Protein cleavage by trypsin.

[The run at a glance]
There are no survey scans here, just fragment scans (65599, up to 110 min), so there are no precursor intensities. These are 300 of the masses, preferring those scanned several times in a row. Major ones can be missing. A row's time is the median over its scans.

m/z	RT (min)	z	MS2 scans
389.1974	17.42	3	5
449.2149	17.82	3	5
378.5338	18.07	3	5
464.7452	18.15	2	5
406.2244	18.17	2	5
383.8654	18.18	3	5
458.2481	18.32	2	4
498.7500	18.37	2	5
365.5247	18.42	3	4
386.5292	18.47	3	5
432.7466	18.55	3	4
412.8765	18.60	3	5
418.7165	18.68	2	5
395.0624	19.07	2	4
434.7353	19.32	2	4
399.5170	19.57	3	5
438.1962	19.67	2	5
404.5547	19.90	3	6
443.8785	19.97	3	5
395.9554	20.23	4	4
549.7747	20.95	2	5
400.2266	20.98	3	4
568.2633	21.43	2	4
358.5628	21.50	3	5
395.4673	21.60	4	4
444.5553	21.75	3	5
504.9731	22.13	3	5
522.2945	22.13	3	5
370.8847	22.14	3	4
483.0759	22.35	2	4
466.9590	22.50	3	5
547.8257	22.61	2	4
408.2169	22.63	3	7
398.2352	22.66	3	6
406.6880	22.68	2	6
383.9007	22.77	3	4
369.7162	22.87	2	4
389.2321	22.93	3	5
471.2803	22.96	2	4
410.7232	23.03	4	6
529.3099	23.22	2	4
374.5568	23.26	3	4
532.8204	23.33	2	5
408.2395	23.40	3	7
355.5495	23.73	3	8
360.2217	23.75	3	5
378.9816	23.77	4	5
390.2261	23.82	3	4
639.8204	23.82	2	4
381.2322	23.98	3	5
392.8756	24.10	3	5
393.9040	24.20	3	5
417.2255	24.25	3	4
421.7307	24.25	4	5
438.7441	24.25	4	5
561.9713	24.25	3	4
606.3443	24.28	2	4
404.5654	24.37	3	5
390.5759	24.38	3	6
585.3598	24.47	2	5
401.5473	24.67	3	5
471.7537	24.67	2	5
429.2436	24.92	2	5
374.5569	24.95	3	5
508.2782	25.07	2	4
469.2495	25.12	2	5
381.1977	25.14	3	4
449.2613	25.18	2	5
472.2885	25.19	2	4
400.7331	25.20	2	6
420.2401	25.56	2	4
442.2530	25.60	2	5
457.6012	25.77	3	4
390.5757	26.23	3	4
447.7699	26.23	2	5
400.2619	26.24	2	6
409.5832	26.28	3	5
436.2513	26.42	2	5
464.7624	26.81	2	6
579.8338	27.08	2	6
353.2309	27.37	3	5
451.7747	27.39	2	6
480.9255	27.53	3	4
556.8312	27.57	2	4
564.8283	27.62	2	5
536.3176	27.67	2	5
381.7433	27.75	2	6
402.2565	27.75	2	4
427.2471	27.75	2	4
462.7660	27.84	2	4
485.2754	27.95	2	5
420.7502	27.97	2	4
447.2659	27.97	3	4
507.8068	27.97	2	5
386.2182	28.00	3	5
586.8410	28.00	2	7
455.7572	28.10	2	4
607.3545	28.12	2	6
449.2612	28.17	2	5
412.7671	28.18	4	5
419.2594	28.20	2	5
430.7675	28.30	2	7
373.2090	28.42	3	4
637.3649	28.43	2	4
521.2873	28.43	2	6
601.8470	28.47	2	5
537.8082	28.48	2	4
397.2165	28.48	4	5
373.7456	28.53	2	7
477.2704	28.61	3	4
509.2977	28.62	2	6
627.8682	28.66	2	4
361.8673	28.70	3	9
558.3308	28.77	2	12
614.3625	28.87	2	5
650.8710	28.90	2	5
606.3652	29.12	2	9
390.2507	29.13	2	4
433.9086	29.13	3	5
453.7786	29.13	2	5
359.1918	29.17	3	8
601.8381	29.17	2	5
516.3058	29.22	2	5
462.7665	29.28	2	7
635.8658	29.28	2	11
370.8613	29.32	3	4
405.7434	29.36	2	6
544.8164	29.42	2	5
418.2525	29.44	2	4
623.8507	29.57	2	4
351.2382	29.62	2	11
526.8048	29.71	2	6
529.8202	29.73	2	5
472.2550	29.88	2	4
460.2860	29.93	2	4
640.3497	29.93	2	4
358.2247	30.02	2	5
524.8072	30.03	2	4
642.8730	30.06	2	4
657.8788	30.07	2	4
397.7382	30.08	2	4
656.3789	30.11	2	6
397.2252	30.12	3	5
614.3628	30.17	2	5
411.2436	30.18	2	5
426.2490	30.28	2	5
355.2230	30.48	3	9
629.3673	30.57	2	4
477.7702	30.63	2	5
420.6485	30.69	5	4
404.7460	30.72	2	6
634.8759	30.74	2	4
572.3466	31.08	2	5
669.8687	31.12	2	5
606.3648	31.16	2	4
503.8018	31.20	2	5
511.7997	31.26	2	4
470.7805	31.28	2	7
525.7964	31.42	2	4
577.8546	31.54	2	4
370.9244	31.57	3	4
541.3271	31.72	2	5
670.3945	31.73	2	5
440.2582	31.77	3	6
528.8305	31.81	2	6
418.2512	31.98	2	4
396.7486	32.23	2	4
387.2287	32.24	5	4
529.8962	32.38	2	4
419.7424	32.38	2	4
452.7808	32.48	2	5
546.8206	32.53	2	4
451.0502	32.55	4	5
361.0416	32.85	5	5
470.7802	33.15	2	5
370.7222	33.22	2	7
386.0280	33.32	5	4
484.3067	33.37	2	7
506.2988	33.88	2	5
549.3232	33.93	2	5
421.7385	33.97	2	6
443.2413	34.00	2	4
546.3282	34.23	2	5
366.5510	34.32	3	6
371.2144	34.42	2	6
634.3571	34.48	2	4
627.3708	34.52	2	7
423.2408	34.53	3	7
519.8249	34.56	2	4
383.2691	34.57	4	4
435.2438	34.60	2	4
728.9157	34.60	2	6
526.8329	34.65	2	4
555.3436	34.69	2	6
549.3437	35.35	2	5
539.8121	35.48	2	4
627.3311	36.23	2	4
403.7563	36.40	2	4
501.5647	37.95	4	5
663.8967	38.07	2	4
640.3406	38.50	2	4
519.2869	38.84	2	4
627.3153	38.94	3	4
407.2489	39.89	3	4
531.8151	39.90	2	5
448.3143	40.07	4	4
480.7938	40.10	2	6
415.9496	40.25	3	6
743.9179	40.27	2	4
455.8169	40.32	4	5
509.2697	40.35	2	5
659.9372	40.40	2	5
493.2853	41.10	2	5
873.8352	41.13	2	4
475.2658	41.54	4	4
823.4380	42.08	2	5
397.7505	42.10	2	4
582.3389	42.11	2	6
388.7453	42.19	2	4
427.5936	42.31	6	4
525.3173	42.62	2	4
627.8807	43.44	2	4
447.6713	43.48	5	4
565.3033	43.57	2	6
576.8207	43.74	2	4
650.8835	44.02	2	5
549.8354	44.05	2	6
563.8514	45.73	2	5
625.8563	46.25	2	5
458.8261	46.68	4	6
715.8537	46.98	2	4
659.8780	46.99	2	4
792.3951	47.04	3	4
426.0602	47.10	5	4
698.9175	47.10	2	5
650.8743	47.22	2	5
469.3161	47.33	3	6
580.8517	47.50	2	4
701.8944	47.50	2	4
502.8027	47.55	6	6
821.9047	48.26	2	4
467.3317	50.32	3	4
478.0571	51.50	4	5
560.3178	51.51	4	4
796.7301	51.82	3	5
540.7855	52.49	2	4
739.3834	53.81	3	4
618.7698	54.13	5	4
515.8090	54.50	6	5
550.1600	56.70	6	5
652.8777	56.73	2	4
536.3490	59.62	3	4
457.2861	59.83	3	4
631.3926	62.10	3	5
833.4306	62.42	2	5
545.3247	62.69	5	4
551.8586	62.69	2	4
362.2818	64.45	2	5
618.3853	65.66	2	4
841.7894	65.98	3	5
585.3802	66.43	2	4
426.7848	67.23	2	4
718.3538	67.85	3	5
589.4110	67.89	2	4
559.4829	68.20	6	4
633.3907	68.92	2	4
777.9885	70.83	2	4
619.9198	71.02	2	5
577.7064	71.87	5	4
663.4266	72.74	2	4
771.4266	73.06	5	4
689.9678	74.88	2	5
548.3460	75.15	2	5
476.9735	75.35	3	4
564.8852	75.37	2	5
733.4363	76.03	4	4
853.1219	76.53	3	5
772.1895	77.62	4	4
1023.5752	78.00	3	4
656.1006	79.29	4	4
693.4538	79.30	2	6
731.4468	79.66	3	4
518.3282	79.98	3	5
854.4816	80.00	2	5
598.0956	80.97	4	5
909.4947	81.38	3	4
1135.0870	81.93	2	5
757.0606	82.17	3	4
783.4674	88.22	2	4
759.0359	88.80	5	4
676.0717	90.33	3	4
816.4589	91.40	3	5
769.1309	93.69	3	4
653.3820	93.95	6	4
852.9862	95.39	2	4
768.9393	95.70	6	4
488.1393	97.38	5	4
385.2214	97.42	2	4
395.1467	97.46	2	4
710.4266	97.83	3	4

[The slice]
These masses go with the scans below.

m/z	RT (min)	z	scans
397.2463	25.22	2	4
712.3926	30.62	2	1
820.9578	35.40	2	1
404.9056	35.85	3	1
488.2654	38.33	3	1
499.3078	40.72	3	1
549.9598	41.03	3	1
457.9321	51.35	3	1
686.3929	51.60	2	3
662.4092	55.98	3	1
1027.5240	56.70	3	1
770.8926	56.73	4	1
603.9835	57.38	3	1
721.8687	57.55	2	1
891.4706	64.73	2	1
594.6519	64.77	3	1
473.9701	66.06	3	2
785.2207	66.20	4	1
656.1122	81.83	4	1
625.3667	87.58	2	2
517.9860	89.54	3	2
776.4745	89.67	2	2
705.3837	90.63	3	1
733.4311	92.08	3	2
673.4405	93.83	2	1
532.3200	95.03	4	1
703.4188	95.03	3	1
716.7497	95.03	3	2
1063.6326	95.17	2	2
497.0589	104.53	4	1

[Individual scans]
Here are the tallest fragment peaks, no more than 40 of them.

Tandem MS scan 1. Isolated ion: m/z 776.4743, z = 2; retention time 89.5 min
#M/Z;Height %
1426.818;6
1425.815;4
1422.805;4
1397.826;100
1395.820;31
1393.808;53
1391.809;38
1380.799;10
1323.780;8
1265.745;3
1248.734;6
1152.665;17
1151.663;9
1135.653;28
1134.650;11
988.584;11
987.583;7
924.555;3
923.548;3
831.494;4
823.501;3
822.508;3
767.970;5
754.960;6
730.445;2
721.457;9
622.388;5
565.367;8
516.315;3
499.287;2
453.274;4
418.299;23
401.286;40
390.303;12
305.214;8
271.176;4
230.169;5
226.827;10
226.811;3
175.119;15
Fragment annotation: 175.119 [y1 +R]; 401.286 [y3 +II]; 516.315 [y4 +D]; 730.445 [y6 +TL]; 831.494 [y7 +T]; 987.583 [y9 +GV]; 1134.650 [y10 +F]; 418.299 [b1 +(tmtpro)-L]; 565.367 [b2 +F]; 622.388 [b3 +G]; 721.457 [b4 +V]; 822.508 [b5 +T]; 923.548 [b6 +T]; 1151.663 [b8 +LD]; 271.176 [y2-NH3]; 499.287 [y4-NH3]; 390.303 [a1]; 305.214 [whole tag]; 924.555 [b6 isotope]
Putative peptide: (tmtpro)-LFGVTTLDIIR (confident)

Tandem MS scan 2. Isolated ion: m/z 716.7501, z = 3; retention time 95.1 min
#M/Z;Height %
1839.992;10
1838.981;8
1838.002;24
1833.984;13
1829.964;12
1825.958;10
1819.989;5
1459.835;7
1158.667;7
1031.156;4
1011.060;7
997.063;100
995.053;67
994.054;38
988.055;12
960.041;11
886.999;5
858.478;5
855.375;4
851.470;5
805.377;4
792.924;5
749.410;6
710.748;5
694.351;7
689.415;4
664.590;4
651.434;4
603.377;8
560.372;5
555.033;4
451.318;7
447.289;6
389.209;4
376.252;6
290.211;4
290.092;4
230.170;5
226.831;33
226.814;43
Fragment annotation: 451.318 [y1 +K(tmtpro)]; 651.434 [y3 +SL]; 1158.667 [y8]; 1459.835 [y11 +STL]; 886.999 [y14^2+ +ALE]; 376.252 [b1 +(tmtpro)-A]; 447.289 [b2 +A]; 560.372 [b3 +L]; 689.415 [b4 +E]; 710.748 [precursor-H2O^3+]
Putative peptide: (tmtpro)-AALESTLAAITESLK(tmtpro) with a sodium ion in place of a proton (+21.982 Da); the site is not settled (tentative)

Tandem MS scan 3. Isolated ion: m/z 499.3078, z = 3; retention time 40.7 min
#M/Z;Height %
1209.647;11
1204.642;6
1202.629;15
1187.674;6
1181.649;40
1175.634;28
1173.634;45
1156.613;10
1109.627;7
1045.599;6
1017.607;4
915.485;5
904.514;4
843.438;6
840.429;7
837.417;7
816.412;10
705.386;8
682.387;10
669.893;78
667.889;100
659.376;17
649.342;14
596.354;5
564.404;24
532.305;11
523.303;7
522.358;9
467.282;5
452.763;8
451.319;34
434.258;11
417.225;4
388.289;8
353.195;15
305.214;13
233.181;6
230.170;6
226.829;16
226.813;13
Fragment annotation: 451.319 [y1 +K(tmtpro)]; 564.404 [y2 +L]; 434.258 [b1 +(tmtpro)-E]; 705.386 [b3 +RD]; 353.195 [b3^2+]; 417.225 [b4^2+ +Q]; 1045.599 [b6 +VL]; 523.303 [b6^2+]; 816.412 [b4-NH3]; 915.485 [b5-NH3]; 1017.607 [a6]; 305.214 [whole tag]
Putative peptide: (tmtpro)-ERDQVLK(tmtpro) (confident)

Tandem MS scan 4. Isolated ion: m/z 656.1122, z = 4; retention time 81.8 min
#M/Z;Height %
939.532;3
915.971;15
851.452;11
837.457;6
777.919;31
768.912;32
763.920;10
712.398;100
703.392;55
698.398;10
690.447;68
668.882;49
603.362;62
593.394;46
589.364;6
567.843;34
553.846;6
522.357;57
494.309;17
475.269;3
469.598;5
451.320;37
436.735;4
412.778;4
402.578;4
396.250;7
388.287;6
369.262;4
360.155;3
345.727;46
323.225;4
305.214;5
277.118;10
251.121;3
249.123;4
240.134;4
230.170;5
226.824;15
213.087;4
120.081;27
Fragment annotation: 451.320 [y1 +K(tmtpro)]; 522.357 [y2 +A]; 593.394 [y3 +A]; 690.447 [y4 +P]; 345.727 [y4^2+]; 396.250 [y5^2+ +T]; 369.262 [b1^2+ +(tmtpro)-K(tmtpro)]; 412.778 [b2^2+ +S]; 494.309 [b3^2+ +Y]; 567.843 [b4^2+ +F]; 603.362 [b5^2+ +A]; 668.882 [b6^2+ +M]; 712.398 [b7^2+ +S]; 777.919 [b8^2+ +M]; 851.452 [b9^2+ +F]; 915.971 [b10^2+ +E]; 703.392 [b7-H2O^2+]; 768.912 [b8-H2O^2+]; 240.134 [PAA internal]; 249.123 [FE-CO internal]; 277.118 [FE internal]; 120.081 [imm(F)]; 305.214 [whole tag]
Putative peptide: (tmtpro)-K(tmtpro)SYFAMSMFETPAAK(tmtpro) (confident)

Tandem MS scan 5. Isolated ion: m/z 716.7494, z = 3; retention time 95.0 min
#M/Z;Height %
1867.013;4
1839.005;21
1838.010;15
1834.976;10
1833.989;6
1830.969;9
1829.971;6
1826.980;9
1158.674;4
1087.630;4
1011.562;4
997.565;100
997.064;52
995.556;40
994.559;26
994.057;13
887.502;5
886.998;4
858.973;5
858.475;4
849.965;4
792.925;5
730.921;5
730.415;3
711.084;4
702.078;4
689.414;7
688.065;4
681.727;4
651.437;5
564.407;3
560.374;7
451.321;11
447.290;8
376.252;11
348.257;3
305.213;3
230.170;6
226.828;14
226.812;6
Fragment annotation: 451.321 [y1 +K(tmtpro)]; 564.407 [y2 +L]; 651.437 [y3 +S]; 1087.630 [y7]; 1158.674 [y8 +A]; 730.415 [y11^2+ +STL]; 886.998 [y14^2+ +ALE]; 376.252 [b1 +(tmtpro)-A]; 447.290 [b2 +A]; 560.374 [b3 +L]; 689.414 [b4 +E]; 348.257 [a1]; 711.084 [precursor-NH3^3+]; 305.213 [whole tag]; 730.921 [y11^2+ isotope]; 887.502 [y14^2+ isotope]
Putative peptide: (tmtpro)-AALESTLAAITESLK(tmtpro) with a sodium ion in place of a proton (+21.982 Da) (unlocalised) (fairly confident)

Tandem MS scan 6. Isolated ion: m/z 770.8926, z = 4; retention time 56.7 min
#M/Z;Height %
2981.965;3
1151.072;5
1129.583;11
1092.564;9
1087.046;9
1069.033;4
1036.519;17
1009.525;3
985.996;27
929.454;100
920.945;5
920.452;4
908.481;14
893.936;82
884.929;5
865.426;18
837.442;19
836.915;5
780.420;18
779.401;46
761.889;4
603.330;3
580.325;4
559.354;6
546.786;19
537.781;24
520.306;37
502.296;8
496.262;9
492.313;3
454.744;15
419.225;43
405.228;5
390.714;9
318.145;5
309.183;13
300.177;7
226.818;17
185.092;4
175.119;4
Fragment annotation: 175.119 [y1 +R]; 559.354 [y5]; 1129.583 [y10]; 779.401 [y14^2+]; 836.915 [y15^2+ +D]; 865.426 [y16^2+ +G]; 893.936 [y17^2+ +G]; 929.454 [y18^2+ +A]; 985.996 [y19^2+ +I]; 1036.519 [y20^2+ +T]; 1087.046 [y21^2+ +T]; 1151.072 [y23^2+ +GA]; 520.306 [b3 +(tmtpro)-GGT]; 780.420 [b5 +PY]; 837.442 [b6 +G]; 908.481 [b7 +A]; 1009.525 [b8 +T]; 884.929 [y17-H2O^2+]; 920.452 [y18-H2O^2+]; 920.945 [y18-NH3^2+]; 502.296 [b3-H2O]; 1092.564 [b9-H2O]; 492.313 [a3]; 185.092 [PS internal]; 318.145 [PYG internal]
Putative peptide: (tmtpro)-GGTPYGATTIAGGDGSRQPSQEELSIAR (confident)

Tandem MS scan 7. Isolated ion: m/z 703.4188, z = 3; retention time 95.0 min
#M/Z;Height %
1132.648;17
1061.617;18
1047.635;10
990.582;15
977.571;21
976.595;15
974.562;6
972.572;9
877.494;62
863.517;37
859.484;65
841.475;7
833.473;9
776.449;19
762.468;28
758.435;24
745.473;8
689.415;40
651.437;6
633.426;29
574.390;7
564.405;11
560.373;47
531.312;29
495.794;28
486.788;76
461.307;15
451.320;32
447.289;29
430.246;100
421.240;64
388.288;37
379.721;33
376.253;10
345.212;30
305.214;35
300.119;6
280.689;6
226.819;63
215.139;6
Fragment annotation: 451.320 [y1 +K(tmtpro)]; 564.405 [y2 +L]; 633.426 [y3 +S(-h2o)]; 762.468 [y4 +E]; 863.517 [y5 +T]; 976.595 [y6 +I]; 1047.635 [y7 +A]; 376.253 [b1 +(tmtpro)-A]; 447.289 [b2 +A]; 560.373 [b3 +L]; 689.415 [b4 +E]; 776.449 [b5 +S]; 877.494 [b6 +T]; 990.582 [b7 +L]; 1061.617 [b8 +A]; 1132.648 [b9 +A]; 758.435 [b5-H2O]; 859.484 [b6-H2O]; 972.572 [b7-H2O]; 215.139 [TL internal]; 300.119 [TES(-h2o) internal]; 305.214 [whole tag]
Putative peptide: (tmtpro)-AALESTLAAITES(-h2o)LK(tmtpro) (tentative); or (tmtpro)-AALESTLAAITE(-h2o)SLK(tmtpro) (doubtful); or (tmtpro)-AALESTLAAIT(-h2o)ESLK(tmtpro) (doubtful)

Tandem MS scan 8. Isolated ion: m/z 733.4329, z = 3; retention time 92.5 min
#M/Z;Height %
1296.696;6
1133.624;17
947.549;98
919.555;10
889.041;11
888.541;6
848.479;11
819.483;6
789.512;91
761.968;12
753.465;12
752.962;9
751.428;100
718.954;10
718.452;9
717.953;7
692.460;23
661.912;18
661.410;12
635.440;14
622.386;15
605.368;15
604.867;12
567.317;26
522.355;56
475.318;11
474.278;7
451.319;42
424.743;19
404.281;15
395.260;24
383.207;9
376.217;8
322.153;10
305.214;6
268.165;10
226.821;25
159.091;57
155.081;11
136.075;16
Fragment annotation: 451.319 [y1 +K(tmtpro)]; 522.355 [y2 +A]; 635.440 [y3 +I]; 692.460 [y4 +G]; 789.512 [y5 +P]; 395.260 [y5^2+]; 404.281 [b1 +(tmtpro)-V]; 475.318 [b2 +A]; 622.386 [b3 +F]; 751.428 [b4 +E]; 848.479 [b5 +P]; 947.549 [b6 +V]; 1133.624 [b7 +W]; 1296.696 [b8 +Y]; 919.555 [a6]; 155.081 [PG internal]; 268.165 [LPG internal]; 383.207 [PVW internal]; 136.075 [imm(Y)]; 159.091 [imm(W)]; 305.214 [whole tag]
Putative peptide: (tmtpro)-VAFEPVWYLPGIAK(tmtpro) (confident)

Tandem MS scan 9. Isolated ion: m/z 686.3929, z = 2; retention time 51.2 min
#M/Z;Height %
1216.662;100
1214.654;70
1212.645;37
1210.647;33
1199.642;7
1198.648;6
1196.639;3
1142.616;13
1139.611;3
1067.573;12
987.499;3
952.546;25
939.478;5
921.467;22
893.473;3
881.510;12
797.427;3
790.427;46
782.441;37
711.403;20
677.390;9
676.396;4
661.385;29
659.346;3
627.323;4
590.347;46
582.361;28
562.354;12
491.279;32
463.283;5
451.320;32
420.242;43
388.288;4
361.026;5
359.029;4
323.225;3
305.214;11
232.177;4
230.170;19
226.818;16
Fragment annotation: 451.320 [y1 +K(tmtpro)]; 582.361 [y2 +M]; 711.403 [y3 +E]; 782.441 [y4 +A]; 881.510 [y5 +V]; 952.546 [y6 +A]; 420.242 [b1 +(tmtpro)-D]; 491.279 [b2 +A]; 590.347 [b3 +V]; 661.385 [b4 +A]; 790.427 [b5 +E]; 921.467 [b6 +M]; 463.283 [a2]; 562.354 [a3]; 893.473 [a6]; 677.390 [precursor-H2O^2+]; 305.214 [whole tag]
Putative peptide: (tmtpro)-DAVAEMK(tmtpro) (confident)

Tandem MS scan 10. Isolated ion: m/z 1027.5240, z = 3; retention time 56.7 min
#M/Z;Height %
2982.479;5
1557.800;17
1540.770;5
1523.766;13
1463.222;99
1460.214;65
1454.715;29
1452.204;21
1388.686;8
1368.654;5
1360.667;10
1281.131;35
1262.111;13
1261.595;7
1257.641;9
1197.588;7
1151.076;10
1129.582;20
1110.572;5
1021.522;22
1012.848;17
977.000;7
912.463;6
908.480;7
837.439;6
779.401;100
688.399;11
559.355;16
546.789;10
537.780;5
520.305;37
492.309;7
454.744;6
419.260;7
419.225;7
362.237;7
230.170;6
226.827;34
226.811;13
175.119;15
Same neutral mass as scan 6, in a different charge state and at about the same time. The peaks in common include that scan's b3, b6, b7, y1, y5, y10, y14^2+ and y23^2+.
Fragment annotation: 175.119 [y1 +R]; 559.355 [y5]; 688.399 [y6 +E]; 1129.582 [y10]; 1257.641 [y11 +Q]; 1557.800 [y14 +GSR]; 779.401 [y14^2+]; 1151.076 [y23^2+]; 1281.131 [y25^2+ +PY]; 362.237 [b1 +(tmtpro)-G]; 419.260 [b2 +G]; 520.305 [b3 +T]; 837.439 [b6 +PYG]; 908.480 [b7 +A]; 1110.572 [b9 +TT]; 1523.766 [b14]; 912.463 [b17^2+ +GSR]; 1261.595 [b23^2+]; 1540.770 [y14-NH3]; 977.000 [y19-H2O^2+]; 492.309 [a3]; 1021.522 [precursor-H2O^3+]
Putative peptide: (tmtpro)-GGTPYGATTIAGGDGSRQPSQEELSIAR (fairly confident)

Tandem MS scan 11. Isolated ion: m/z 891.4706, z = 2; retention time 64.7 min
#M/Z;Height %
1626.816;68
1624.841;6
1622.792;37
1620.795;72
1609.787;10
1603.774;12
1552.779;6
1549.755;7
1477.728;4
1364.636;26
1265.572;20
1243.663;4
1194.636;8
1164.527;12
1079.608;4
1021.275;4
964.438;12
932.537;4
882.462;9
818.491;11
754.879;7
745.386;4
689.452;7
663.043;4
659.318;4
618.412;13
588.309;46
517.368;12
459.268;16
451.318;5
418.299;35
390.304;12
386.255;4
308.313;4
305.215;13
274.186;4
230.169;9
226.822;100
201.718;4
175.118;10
Fragment annotation: 175.118 [y1 +R]; 274.186 [y2 +V]; 459.268 [y4 +NA]; 588.309 [y5 +E]; 964.438 [y8 +NFD]; 1164.527 [y10 +AE]; 1265.572 [y11 +T]; 1364.636 [y12 +V]; 418.299 [b1 +(tmtpro)-L]; 517.368 [b2 +V]; 618.412 [b3 +T]; 689.452 [b4 +A]; 818.491 [b5 +E]; 932.537 [b6 +N]; 1079.608 [b7 +F]; 1194.636 [b8 +D]; 390.304 [a1]; 882.462 [precursor-H2O^2+]; 305.215 [whole tag]
Putative peptide: (tmtpro)-LVTAENFDENAVR (confident)

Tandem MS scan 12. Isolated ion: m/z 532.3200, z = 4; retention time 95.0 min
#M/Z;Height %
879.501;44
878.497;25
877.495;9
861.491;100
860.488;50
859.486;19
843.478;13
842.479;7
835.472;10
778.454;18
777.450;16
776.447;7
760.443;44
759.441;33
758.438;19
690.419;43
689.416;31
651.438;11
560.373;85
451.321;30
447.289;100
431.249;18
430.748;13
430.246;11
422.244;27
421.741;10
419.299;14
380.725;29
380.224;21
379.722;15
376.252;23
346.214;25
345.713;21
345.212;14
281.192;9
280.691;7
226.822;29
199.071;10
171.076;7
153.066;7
Compared with scan 5, this peptide measures about 21.98 Da lighter. Recurring here: that scan's b1, b2, b3, b4, y1 and y3.
Fragment annotation: 451.321 [y1 +K(tmtpro)]; 651.438 [y3 +SL]; 376.252 [b1 +(tmtpro)-A]; 447.289 [b2 +A]; 560.373 [b3 +L]; 689.416 [b4 +E]; 776.447 [b5 +S]; 877.495 [b6 +T]; 758.438 [b5-H2O]; 859.486 [b6-H2O]
Putative peptide: (tmtpro)-AALESTLAAITESLK(tmtpro) (confident)

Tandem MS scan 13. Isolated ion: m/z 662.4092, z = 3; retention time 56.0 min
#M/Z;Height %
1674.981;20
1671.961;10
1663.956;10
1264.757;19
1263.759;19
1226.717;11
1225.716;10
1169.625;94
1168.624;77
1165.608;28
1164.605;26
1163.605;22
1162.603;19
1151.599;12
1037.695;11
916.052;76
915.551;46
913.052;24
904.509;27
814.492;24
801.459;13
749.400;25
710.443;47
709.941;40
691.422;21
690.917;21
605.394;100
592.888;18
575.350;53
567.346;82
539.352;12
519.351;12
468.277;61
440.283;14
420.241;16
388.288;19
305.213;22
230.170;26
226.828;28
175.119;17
Fragment annotation: 605.394 [y3 +PGK(tmtpro)]; 1037.695 [y4 +K(tmtpro)]; 519.351 [y4^2+]; 592.888 [y5^2+ +F]; 709.941 [y7^2+ +PH]; 468.277 [b1 +(tmtpro)-Y]; 567.346 [b2 +V]; 801.459 [b4 +PH]; 690.917 [b6^2+ +FK(tmtpro)]; 440.283 [a1]; 539.352 [a2]; 814.492 [PHFK(tmtpro) internal]; 305.213 [whole tag]; 691.422 [b6^2+ isotope]; 710.443 [y7^2+ isotope]
Putative peptide: (tmtpro)-YVPHFK(tmtpro)PGK(tmtpro) (confident)

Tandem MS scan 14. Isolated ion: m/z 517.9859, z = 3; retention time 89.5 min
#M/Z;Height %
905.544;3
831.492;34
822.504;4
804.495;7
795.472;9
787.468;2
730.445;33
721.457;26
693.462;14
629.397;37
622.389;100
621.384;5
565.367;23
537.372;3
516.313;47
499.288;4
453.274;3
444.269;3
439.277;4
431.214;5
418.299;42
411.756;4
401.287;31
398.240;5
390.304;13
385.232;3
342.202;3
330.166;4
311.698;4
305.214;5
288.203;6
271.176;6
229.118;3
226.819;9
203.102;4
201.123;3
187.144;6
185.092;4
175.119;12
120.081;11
Same neutral mass as scan 1, at another charge and at about the same time. Recurring here: that scan's b3, b4, b5, y1, y3, y4, y6 and y7.
Fragment annotation: 175.119 [y1 +R]; 288.203 [y2 +I]; 401.287 [y3 +I]; 516.313 [y4 +D]; 629.397 [y5 +L]; 730.445 [y6 +T]; 831.492 [y7 +T]; 418.299 [b1 +(tmtpro)-L]; 565.367 [b2 +F]; 622.389 [b3 +G]; 721.457 [b4 +V]; 822.504 [b5 +T]; 271.176 [y2-NH3]; 499.288 [y4-NH3]; 804.495 [b5-H2O]; 905.544 [b6-H2O]; 390.304 [a1]; 537.372 [a2]; 693.462 [a4]; 185.092 [TT-H2O internal]; 201.123 [VT internal]; 203.102 [TT internal]; 229.118 [LD internal]; 330.166 [TLD internal]; 342.202 [LDI internal]; 431.214 [TTLD internal]; 120.081 [imm(F)]; 305.214 [whole tag]
Putative peptide: (tmtpro)-LFGVTTLDIIR (confident)

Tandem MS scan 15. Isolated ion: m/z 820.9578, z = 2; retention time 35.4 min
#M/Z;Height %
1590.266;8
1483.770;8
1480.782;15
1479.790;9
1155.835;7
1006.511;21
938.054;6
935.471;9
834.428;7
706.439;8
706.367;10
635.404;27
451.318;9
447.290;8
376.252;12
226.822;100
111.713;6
Fragment annotation: 451.318 [y1 +K(tmtpro)]; 635.404 [y3 +PS]; 706.439 [y4 +A]; 376.252 [b1 +(tmtpro)-A]; 447.290 [b2 +A]; 706.367 [b5 +SGD]; 834.428 [b6 +Q]; 935.471 [b7 +T]; 1006.511 [b8 +A]
Putative peptide: (tmtpro)-AASGDQTAPSK(tmtpro) (confident)

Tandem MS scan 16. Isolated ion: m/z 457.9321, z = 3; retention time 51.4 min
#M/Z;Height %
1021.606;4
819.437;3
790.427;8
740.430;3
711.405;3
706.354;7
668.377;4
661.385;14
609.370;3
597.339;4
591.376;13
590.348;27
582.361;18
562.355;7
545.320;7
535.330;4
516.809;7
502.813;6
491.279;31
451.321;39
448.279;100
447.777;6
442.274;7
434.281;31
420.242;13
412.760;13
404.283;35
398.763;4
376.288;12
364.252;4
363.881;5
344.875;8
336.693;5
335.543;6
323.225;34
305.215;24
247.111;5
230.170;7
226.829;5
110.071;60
Same neutral mass as scan 9, at another charge and at about the same time. Recurring here: that scan's b1, b2, b3, b4, b5, y1, y2 and y3.
Fragment annotation: 451.321 [y1 +K(tmtpro)]; 582.361 [y2 +M]; 711.405 [y3 +E]; 420.242 [b1 +(tmtpro)-D]; 491.279 [b2 +A]; 590.348 [b3 +V]; 661.385 [b4 +A]; 790.427 [b5 +E]; 562.355 [a3]; 305.215 [whole tag]
Putative peptide: (tmtpro)-DAVAEMK(tmtpro) (confident)

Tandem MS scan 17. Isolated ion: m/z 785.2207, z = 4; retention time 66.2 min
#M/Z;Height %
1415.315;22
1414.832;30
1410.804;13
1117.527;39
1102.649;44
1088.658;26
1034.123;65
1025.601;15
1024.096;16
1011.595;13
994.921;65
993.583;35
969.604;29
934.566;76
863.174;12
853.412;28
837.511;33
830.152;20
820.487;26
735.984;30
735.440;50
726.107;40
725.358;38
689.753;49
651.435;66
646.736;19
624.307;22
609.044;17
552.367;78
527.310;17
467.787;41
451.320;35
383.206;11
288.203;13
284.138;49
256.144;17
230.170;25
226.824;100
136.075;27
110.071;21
Fragment annotation: 451.320 [y1 +K(tmtpro)]; 552.367 [y2 +T]; 651.435 [y3 +V]; 837.511 [y4 +W]; 934.566 [y5 +P]; 467.787 [y5^2+]; 735.984 [b5^2+]; 609.044 [b9^3+]; 969.604 [b10^2+ +I]; 646.736 [b10^3+]; 1034.123 [b11^2+ +E]; 689.753 [b11^3+]; 1102.649 [b12^2+ +H]; 735.440 [b12^3+]; 820.487 [y4-NH3]; 527.310 [y6-H2O^2+]; 256.144 [PW-CO internal]; 284.138 [PW internal]; 383.206 [PWV internal]; 110.071 [imm(H)]
Putative peptide: (tmtpro)-K(tmtpro)LGMK(tmtpro)PGEAIEHPWVTK(tmtpro) (confident)

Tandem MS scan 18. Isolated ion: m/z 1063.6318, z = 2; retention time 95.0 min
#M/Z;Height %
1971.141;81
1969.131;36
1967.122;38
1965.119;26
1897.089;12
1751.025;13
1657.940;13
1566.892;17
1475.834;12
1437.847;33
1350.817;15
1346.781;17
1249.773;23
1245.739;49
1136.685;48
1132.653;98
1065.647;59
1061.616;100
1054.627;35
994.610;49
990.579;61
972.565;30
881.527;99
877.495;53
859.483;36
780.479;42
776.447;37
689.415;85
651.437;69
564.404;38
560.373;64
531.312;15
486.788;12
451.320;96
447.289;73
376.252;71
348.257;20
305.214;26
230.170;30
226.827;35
Same neutral mass as scan 12, at another charge and at about the same time. The peaks in common include that scan's b1, b2, b3, b4, b5, b6, y1 and y3.
Fragment annotation: 451.320 [y1 +K(tmtpro)]; 564.404 [y2 +L]; 651.437 [y3 +S]; 780.479 [y4 +E]; 881.527 [y5 +T]; 994.610 [y6 +I]; 1065.647 [y7 +A]; 1136.685 [y8 +A]; 1249.773 [y9 +L]; 1350.817 [y10 +T]; 1437.847 [y11 +S]; 1566.892 [y12 +E]; 1751.025 [y14 +AL]; 376.252 [b1 +(tmtpro)-A]; 447.289 [b2 +A]; 560.373 [b3 +L]; 689.415 [b4 +E]; 776.447 [b5 +S]; 877.495 [b6 +T]; 990.579 [b7 +L]; 1061.616 [b8 +A]; 1132.653 [b9 +A]; 1245.739 [b10 +I]; 1346.781 [b11 +T]; 1475.834 [b12 +E]; 859.483 [b6-H2O]; 972.565 [b7-H2O]; 1657.940 [b14-H2O]; 348.257 [a1]; 1054.627 [precursor-H2O^2+]; 305.214 [whole tag]
Putative peptide: (tmtpro)-AALESTLAAITESLK(tmtpro) (confident)

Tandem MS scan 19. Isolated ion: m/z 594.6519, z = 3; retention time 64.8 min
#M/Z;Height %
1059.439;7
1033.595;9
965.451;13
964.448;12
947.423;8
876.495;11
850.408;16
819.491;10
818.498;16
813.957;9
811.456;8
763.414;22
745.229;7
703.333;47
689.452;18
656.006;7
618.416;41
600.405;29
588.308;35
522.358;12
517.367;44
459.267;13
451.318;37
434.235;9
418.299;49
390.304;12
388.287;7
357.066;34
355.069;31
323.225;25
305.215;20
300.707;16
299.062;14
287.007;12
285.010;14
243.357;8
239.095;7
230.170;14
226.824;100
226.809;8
Same neutral mass as scan 11, at another charge and at about the same time. Recurring here: that scan's b1, b2, b3, b4, b5, y4, y5 and y8.
Fragment annotation: 459.267 [y4]; 588.308 [y5 +E]; 703.333 [y6 +D]; 850.408 [y7 +F]; 964.448 [y8 +N]; 418.299 [b1 +(tmtpro)-L]; 517.367 [b2 +V]; 618.416 [b3 +T]; 689.452 [b4 +A]; 818.498 [b5 +E]; 947.423 [y8-NH3]; 600.405 [b3-H2O]; 390.304 [a1]; 305.215 [whole tag]; 965.451 [y8 isotope]
Putative peptide: (tmtpro)-LVTAENFDENAVR (confident)

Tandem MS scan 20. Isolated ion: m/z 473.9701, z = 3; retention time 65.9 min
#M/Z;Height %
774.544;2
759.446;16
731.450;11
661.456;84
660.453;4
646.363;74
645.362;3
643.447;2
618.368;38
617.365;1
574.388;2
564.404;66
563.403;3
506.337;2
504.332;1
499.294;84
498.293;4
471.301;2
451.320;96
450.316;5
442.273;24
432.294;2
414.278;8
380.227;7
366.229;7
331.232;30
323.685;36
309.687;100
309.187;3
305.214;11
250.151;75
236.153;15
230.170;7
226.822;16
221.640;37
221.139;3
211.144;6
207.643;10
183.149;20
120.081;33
Fragment annotation: 451.320 [y1 +K(tmtpro)]; 564.404 [y2 +L]; 661.456 [y3 +P]; 331.232 [y3^2+]; 774.544 [y4 +L]; 442.273 [b1 +(tmtpro)-H]; 221.640 [b1^2+]; 499.294 [b2 +G]; 250.151 [b2^2+]; 646.363 [b3 +F]; 323.685 [b3^2+]; 759.446 [b4 +L]; 380.227 [b4^2+]; 643.447 [y3-H2O]; 414.278 [a1]; 471.301 [a2]; 618.368 [a3]; 731.450 [a4]; 183.149 [LP-CO internal]; 211.144 [LP internal]; 120.081 [imm(F)]; 305.214 [whole tag]
Putative peptide: (tmtpro)-HGFLPLK(tmtpro) (confident)

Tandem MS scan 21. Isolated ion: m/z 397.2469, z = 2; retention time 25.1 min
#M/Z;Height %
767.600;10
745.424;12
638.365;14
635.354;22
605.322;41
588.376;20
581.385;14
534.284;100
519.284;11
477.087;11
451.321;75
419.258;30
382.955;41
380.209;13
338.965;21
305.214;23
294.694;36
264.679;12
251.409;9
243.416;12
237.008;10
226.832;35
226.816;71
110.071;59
Fragment annotation: no ion series assigned
Putative peptide: no peptide assigned

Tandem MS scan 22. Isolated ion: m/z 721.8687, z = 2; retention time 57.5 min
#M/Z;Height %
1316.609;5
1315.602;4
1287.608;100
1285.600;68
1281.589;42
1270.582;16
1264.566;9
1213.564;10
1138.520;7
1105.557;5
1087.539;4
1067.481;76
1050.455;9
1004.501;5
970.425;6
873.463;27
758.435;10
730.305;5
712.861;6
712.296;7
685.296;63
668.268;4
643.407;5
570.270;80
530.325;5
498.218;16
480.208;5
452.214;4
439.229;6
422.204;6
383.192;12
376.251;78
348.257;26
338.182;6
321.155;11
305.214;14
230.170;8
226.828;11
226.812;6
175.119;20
Fragment annotation: 175.119 [y1 +R]; 338.182 [y2 +Y]; 439.229 [y3 +T]; 570.270 [y4 +M]; 685.296 [y5 +D]; 970.425 [y8 +GLD]; 1067.481 [y9 +P]; 376.251 [b1 +(tmtpro)-A]; 530.325 [b3 +PG]; 643.407 [b4 +L]; 758.435 [b5 +D]; 873.463 [b6 +D]; 1004.501 [b7 +M]; 1105.557 [b8 +T]; 321.155 [y2-NH3]; 422.204 [y3-NH3]; 668.268 [y5-NH3]; 1050.455 [y9-NH3]; 1087.539 [b8-H2O]; 348.257 [a1]; 712.861 [precursor-H2O^2+]; 383.192 [PGLD internal]; 498.218 [PGLDD internal]; 305.214 [whole tag]
Putative peptide: (tmtpro)-APGLDDMTYR (confident)

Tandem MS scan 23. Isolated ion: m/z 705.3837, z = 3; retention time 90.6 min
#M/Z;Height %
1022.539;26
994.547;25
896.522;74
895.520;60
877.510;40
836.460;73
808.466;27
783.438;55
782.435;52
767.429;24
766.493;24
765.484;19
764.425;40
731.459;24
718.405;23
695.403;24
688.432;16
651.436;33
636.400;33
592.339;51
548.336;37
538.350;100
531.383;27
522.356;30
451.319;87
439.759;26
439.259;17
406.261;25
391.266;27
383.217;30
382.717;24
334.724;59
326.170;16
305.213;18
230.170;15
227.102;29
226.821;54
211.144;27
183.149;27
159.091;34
Fragment annotation: 451.319 [y1 +K(tmtpro)]; 522.356 [y2 +A]; 636.400 [y3 +N]; 406.261 [b1 +(tmtpro)-T]; 592.339 [b2 +W]; 836.460 [b4 +PF]; 1022.539 [b5 +W]; 808.466 [a4]; 994.547 [a5]; 326.170 [PEV internal]; 159.091 [imm(W)]; 305.213 [whole tag]
Putative peptide: (tmtpro)-TWPFWPEVMNAK(tmtpro) (confident)
Further peaks fit a co-eluting peptide: (tmtpro)-TAAFSLPILQNLSK(tmtpro)/3 at m/z 704.43, with 538.350 [y2]; 548.336 [b3]; 651.436 [y3]; 695.403 [b4]; 782.435 [b5]; 895.520 [b6]

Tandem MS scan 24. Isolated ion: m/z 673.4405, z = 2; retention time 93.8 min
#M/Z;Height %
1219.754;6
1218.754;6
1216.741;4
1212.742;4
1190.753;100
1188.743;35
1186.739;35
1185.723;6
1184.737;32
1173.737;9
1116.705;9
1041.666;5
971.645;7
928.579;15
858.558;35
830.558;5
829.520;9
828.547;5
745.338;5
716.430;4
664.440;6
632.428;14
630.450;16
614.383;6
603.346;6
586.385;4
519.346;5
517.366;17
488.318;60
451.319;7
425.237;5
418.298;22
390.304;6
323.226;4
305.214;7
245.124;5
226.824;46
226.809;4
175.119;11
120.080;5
Fragment annotation: 175.119 [y1 +R]; 488.318 [y4 +ILS]; 603.346 [y5 +D]; 716.430 [y6 +L]; 829.520 [y7 +I]; 928.579 [y8 +V]; 418.298 [b1 +(tmtpro)-L]; 517.366 [b2 +V]; 630.450 [b3 +I]; 858.558 [b5 +LD]; 971.645 [b6 +I]; 245.124 [y2-NH3]; 390.304 [a1]; 664.440 [precursor-H2O^2+]; 305.214 [whole tag]
Putative peptide: (tmtpro)-LVILDILSR (confident)

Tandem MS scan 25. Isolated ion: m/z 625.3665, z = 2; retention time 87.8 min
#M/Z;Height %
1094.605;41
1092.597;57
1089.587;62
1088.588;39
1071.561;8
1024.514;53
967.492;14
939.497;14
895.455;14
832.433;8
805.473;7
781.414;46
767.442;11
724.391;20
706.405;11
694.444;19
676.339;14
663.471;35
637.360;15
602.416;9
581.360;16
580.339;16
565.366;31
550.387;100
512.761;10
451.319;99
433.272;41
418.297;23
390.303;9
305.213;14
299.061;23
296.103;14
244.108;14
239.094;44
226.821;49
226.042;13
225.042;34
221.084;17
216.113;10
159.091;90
Fragment annotation: 832.433 [y6]; 418.297 [b1 +(tmtpro)-L]; 581.360 [b2 +Y]; 694.444 [b3 +L]; 390.303 [a1]; 305.213 [whole tag]
Putative peptide: (tmtpro)-LYLFSFR (leaning)

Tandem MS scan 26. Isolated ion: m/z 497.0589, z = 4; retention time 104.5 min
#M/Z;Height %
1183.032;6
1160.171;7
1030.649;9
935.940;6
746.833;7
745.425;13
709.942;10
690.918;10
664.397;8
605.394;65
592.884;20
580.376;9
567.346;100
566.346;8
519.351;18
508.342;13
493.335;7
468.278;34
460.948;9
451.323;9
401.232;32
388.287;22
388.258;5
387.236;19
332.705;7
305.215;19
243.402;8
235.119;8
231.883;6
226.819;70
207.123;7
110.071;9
Same neutral mass as scan 13, in a different charge state, but 49 min later. The peaks in common include scan 13's b1, b2, b6^2+, y3, y4^2+, y5^2+ and y7^2+.
Fragment annotation: 451.323 [y1 +K(tmtpro)]; 508.342 [y2 +G]; 605.394 [y3 +P]; 519.351 [y4^2+ +K(tmtpro)]; 592.884 [y5^2+ +F]; 709.942 [y7^2+ +PH]; 468.278 [b1 +(tmtpro)-Y]; 567.346 [b2 +V]; 664.397 [b3 +P]; 401.232 [b4^2+ +H]; 690.918 [b6^2+ +FK(tmtpro)]; 460.948 [b6^3+]; 207.123 [PH-CO internal]; 235.119 [PH internal]; 580.376 [FK(tmtpro) internal]; 110.071 [imm(H)]; 305.215 [whole tag]
Putative peptide: (tmtpro)-YVPHFK(tmtpro)PGK(tmtpro) (confident)

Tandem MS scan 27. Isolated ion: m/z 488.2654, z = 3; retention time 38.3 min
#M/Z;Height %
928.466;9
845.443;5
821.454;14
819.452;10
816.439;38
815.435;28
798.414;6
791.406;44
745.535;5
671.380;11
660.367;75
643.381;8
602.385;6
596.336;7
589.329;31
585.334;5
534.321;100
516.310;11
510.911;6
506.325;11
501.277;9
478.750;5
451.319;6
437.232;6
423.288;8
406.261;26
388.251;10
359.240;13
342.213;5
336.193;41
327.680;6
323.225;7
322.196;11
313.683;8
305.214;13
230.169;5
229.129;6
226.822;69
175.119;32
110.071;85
Fragment annotation: 175.119 [y1 +R]; 359.240 [y3 +LA]; 589.329 [y5 +TE]; 660.367 [y6 +A]; 791.406 [y7 +M]; 928.466 [y8 +H]; 406.261 [b1 +(tmtpro)-T]; 534.321 [b2 +Q]; 671.380 [b3 +H]; 336.193 [b3^2+]; 437.232 [b5^2+ +MA]; 229.129 [y2-NH3]; 342.213 [y3-NH3]; 516.310 [b2-H2O]; 327.680 [b3-NH3^2+]; 478.750 [b6-H2O^2+]; 506.325 [a2]; 643.381 [a3]; 110.071 [imm(H)]; 305.214 [whole tag]
Putative peptide: (tmtpro)-TQHMATELAR with an M+1 precursor (confident)

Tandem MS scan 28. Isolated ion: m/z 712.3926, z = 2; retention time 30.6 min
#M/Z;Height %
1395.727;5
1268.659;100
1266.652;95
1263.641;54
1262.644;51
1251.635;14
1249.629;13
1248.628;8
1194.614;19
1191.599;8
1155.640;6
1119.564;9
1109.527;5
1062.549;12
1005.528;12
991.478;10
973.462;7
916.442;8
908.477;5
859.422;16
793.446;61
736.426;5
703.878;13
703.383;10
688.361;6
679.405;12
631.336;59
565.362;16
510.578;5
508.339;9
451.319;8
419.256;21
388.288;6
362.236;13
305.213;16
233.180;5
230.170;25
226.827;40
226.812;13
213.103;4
Fragment annotation: 451.319 [y1 +K(tmtpro)]; 508.339 [y2 +G]; 565.362 [y3 +G]; 679.405 [y4 +N]; 736.426 [y5 +G]; 793.446 [y6 +G]; 908.477 [y7 +D]; 1005.528 [y8 +P]; 1062.549 [y9 +G]; 362.236 [b1 +(tmtpro)-G]; 419.256 [b2 +G]; 631.336 [b4 +PD]; 688.361 [b5 +G]; 859.422 [b7 +GN]; 916.442 [b8 +G]; 973.462 [b9 +G]; 703.383 [precursor-H2O^2+]; 703.878 [precursor-NH3^2+]; 305.213 [whole tag]
Putative peptide: (tmtpro)-GGPDGGNGGK(tmtpro) (confident)

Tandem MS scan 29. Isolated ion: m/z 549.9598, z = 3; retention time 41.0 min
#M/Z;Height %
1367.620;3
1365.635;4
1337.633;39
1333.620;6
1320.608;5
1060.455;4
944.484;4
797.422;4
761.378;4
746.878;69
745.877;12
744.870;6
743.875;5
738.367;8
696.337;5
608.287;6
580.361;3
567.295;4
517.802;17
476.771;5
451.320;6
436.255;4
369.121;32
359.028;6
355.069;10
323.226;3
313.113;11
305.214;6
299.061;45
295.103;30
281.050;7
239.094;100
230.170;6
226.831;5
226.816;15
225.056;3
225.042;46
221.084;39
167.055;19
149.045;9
Fragment annotation: 451.320 [y1 +K(tmtpro)]; 580.361 [y2 +E]; 476.771 [y5^2+ +SER]; 436.255 [b1 +(tmtpro)-M]; 567.295 [b2 +M]; 696.337 [b3 +E]; 305.214 [whole tag]
Putative peptide: (tmtpro)-MMESEREK(tmtpro) (fairly confident)

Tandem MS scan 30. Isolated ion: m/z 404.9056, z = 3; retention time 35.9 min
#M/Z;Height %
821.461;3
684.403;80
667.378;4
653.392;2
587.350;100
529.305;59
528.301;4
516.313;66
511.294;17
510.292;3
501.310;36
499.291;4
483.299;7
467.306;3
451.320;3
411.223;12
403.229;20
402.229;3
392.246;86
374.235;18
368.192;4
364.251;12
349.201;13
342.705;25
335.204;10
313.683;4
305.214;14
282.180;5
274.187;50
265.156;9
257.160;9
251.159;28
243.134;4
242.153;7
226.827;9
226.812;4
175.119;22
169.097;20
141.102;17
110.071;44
Fragment annotation: 175.119 [y1 +R]; 274.187 [y2 +V]; 403.229 [y3 +E]; 516.313 [y4 +I]; 587.350 [y5 +A]; 684.403 [y6 +P]; 342.705 [y6^2+]; 821.461 [y7 +H]; 392.246 [b1 +(tmtpro)-S]; 529.305 [b2 +H]; 265.156 [b2^2+]; 313.683 [b3^2+ +P]; 349.201 [b4^2+ +A]; 257.160 [y2-NH3]; 499.291 [y4-NH3]; 667.378 [y6-NH3]; 402.229 [y7-H2O^2+]; 511.294 [b2-H2O]; 364.251 [a1]; 501.310 [a2]; 141.102 [PA-CO internal]; 169.097 [PA internal]; 243.134 [IE internal]; 282.180 [PAI internal]; 411.223 [PAIE internal]; 510.292 [PAIEV internal]; 110.071 [imm(H)]; 305.214 [whole tag]
Putative peptide: (tmtpro)-SHPAIEVR (confident)

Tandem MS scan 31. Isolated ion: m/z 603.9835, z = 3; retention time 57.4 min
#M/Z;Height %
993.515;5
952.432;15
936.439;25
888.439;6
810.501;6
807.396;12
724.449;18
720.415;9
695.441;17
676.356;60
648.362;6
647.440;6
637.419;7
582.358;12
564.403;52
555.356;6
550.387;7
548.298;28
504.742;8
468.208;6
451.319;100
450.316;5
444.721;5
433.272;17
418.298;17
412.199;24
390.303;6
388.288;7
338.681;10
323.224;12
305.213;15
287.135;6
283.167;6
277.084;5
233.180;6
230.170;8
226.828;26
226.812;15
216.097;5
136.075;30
Fragment annotation: 451.319 [y1 +K(tmtpro)]; 564.403 [y2 +L]; 695.441 [y3 +M]; 433.272 [b1 +(tmtpro)-Q]; 548.298 [b2 +D]; 676.356 [b3 +Q]; 952.432 [b5 +M(ox)E]; 888.439 [b5-CH4SO]; 648.362 [a3]; 277.084 [M(ox)E internal]; 136.075 [imm(Y)]; 305.213 [whole tag]
Putative peptide: (tmtpro)-QDQM(ox)EYMLK(tmtpro) (fairly confident); or (tmtpro)-QDQMEYM(ox)LK(tmtpro) (doubtful)

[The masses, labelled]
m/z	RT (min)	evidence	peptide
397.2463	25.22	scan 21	unknown
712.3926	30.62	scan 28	(tmtpro)-GGPDGGNGGK(tmtpro)
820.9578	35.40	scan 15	(tmtpro)-AASGDQTAPSK(tmtpro)
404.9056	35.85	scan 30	(tmtpro)-SHPAIEVR
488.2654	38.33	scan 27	(tmtpro)-TQHMATELAR with an M+1 precursor
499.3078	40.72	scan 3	(tmtpro)-ERDQVLK(tmtpro)
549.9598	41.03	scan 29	(tmtpro)-MMESEREK(tmtpro)
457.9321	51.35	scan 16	(tmtpro)-DAVAEMK(tmtpro)
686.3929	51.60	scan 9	(tmtpro)-DAVAEMK(tmtpro)
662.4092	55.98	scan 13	(tmtpro)-YVPHFK(tmtpro)PGK(tmtpro)
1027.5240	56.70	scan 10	(tmtpro)-GGTPYGATTIAGGDGSRQPSQEELSIAR
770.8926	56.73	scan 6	(tmtpro)-GGTPYGATTIAGGDGSRQPSQEELSIAR
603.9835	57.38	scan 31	(tmtpro)-QDQM(ox)EYMLK(tmtpro) (site uncertain)
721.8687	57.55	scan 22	(tmtpro)-APGLDDMTYR
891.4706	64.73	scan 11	(tmtpro)-LVTAENFDENAVR
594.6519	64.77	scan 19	(tmtpro)-LVTAENFDENAVR
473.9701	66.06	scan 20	(tmtpro)-HGFLPLK(tmtpro)
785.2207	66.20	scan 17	(tmtpro)-K(tmtpro)LGMK(tmtpro)PGEAIEHPWVTK(tmtpro)
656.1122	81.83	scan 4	(tmtpro)-K(tmtpro)SYFAMSMFETPAAK(tmtpro)
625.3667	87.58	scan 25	(tmtpro)-LYLFSFR (uncertain)
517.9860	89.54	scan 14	(tmtpro)-LFGVTTLDIIR
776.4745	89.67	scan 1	(tmtpro)-LFGVTTLDIIR
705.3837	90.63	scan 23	(tmtpro)-TWPFWPEVMNAK(tmtpro)
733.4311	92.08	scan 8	(tmtpro)-VAFEPVWYLPGIAK(tmtpro)
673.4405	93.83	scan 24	(tmtpro)-LVILDILSR
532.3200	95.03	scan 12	(tmtpro)-AALESTLAAITESLK(tmtpro)
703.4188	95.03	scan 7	(tmtpro)-AALESTLAAITES(-h2o)LK(tmtpro) (site uncertain)
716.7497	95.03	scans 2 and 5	(tmtpro)-AALESTLAAITESLK(tmtpro) with a sodium ion in place of a proton (+21.982 Da); the site is not settled
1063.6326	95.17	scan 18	(tmtpro)-AALESTLAAITESLK(tmtpro)
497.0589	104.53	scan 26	(tmtpro)-YVPHFK(tmtpro)PGK(tmtpro)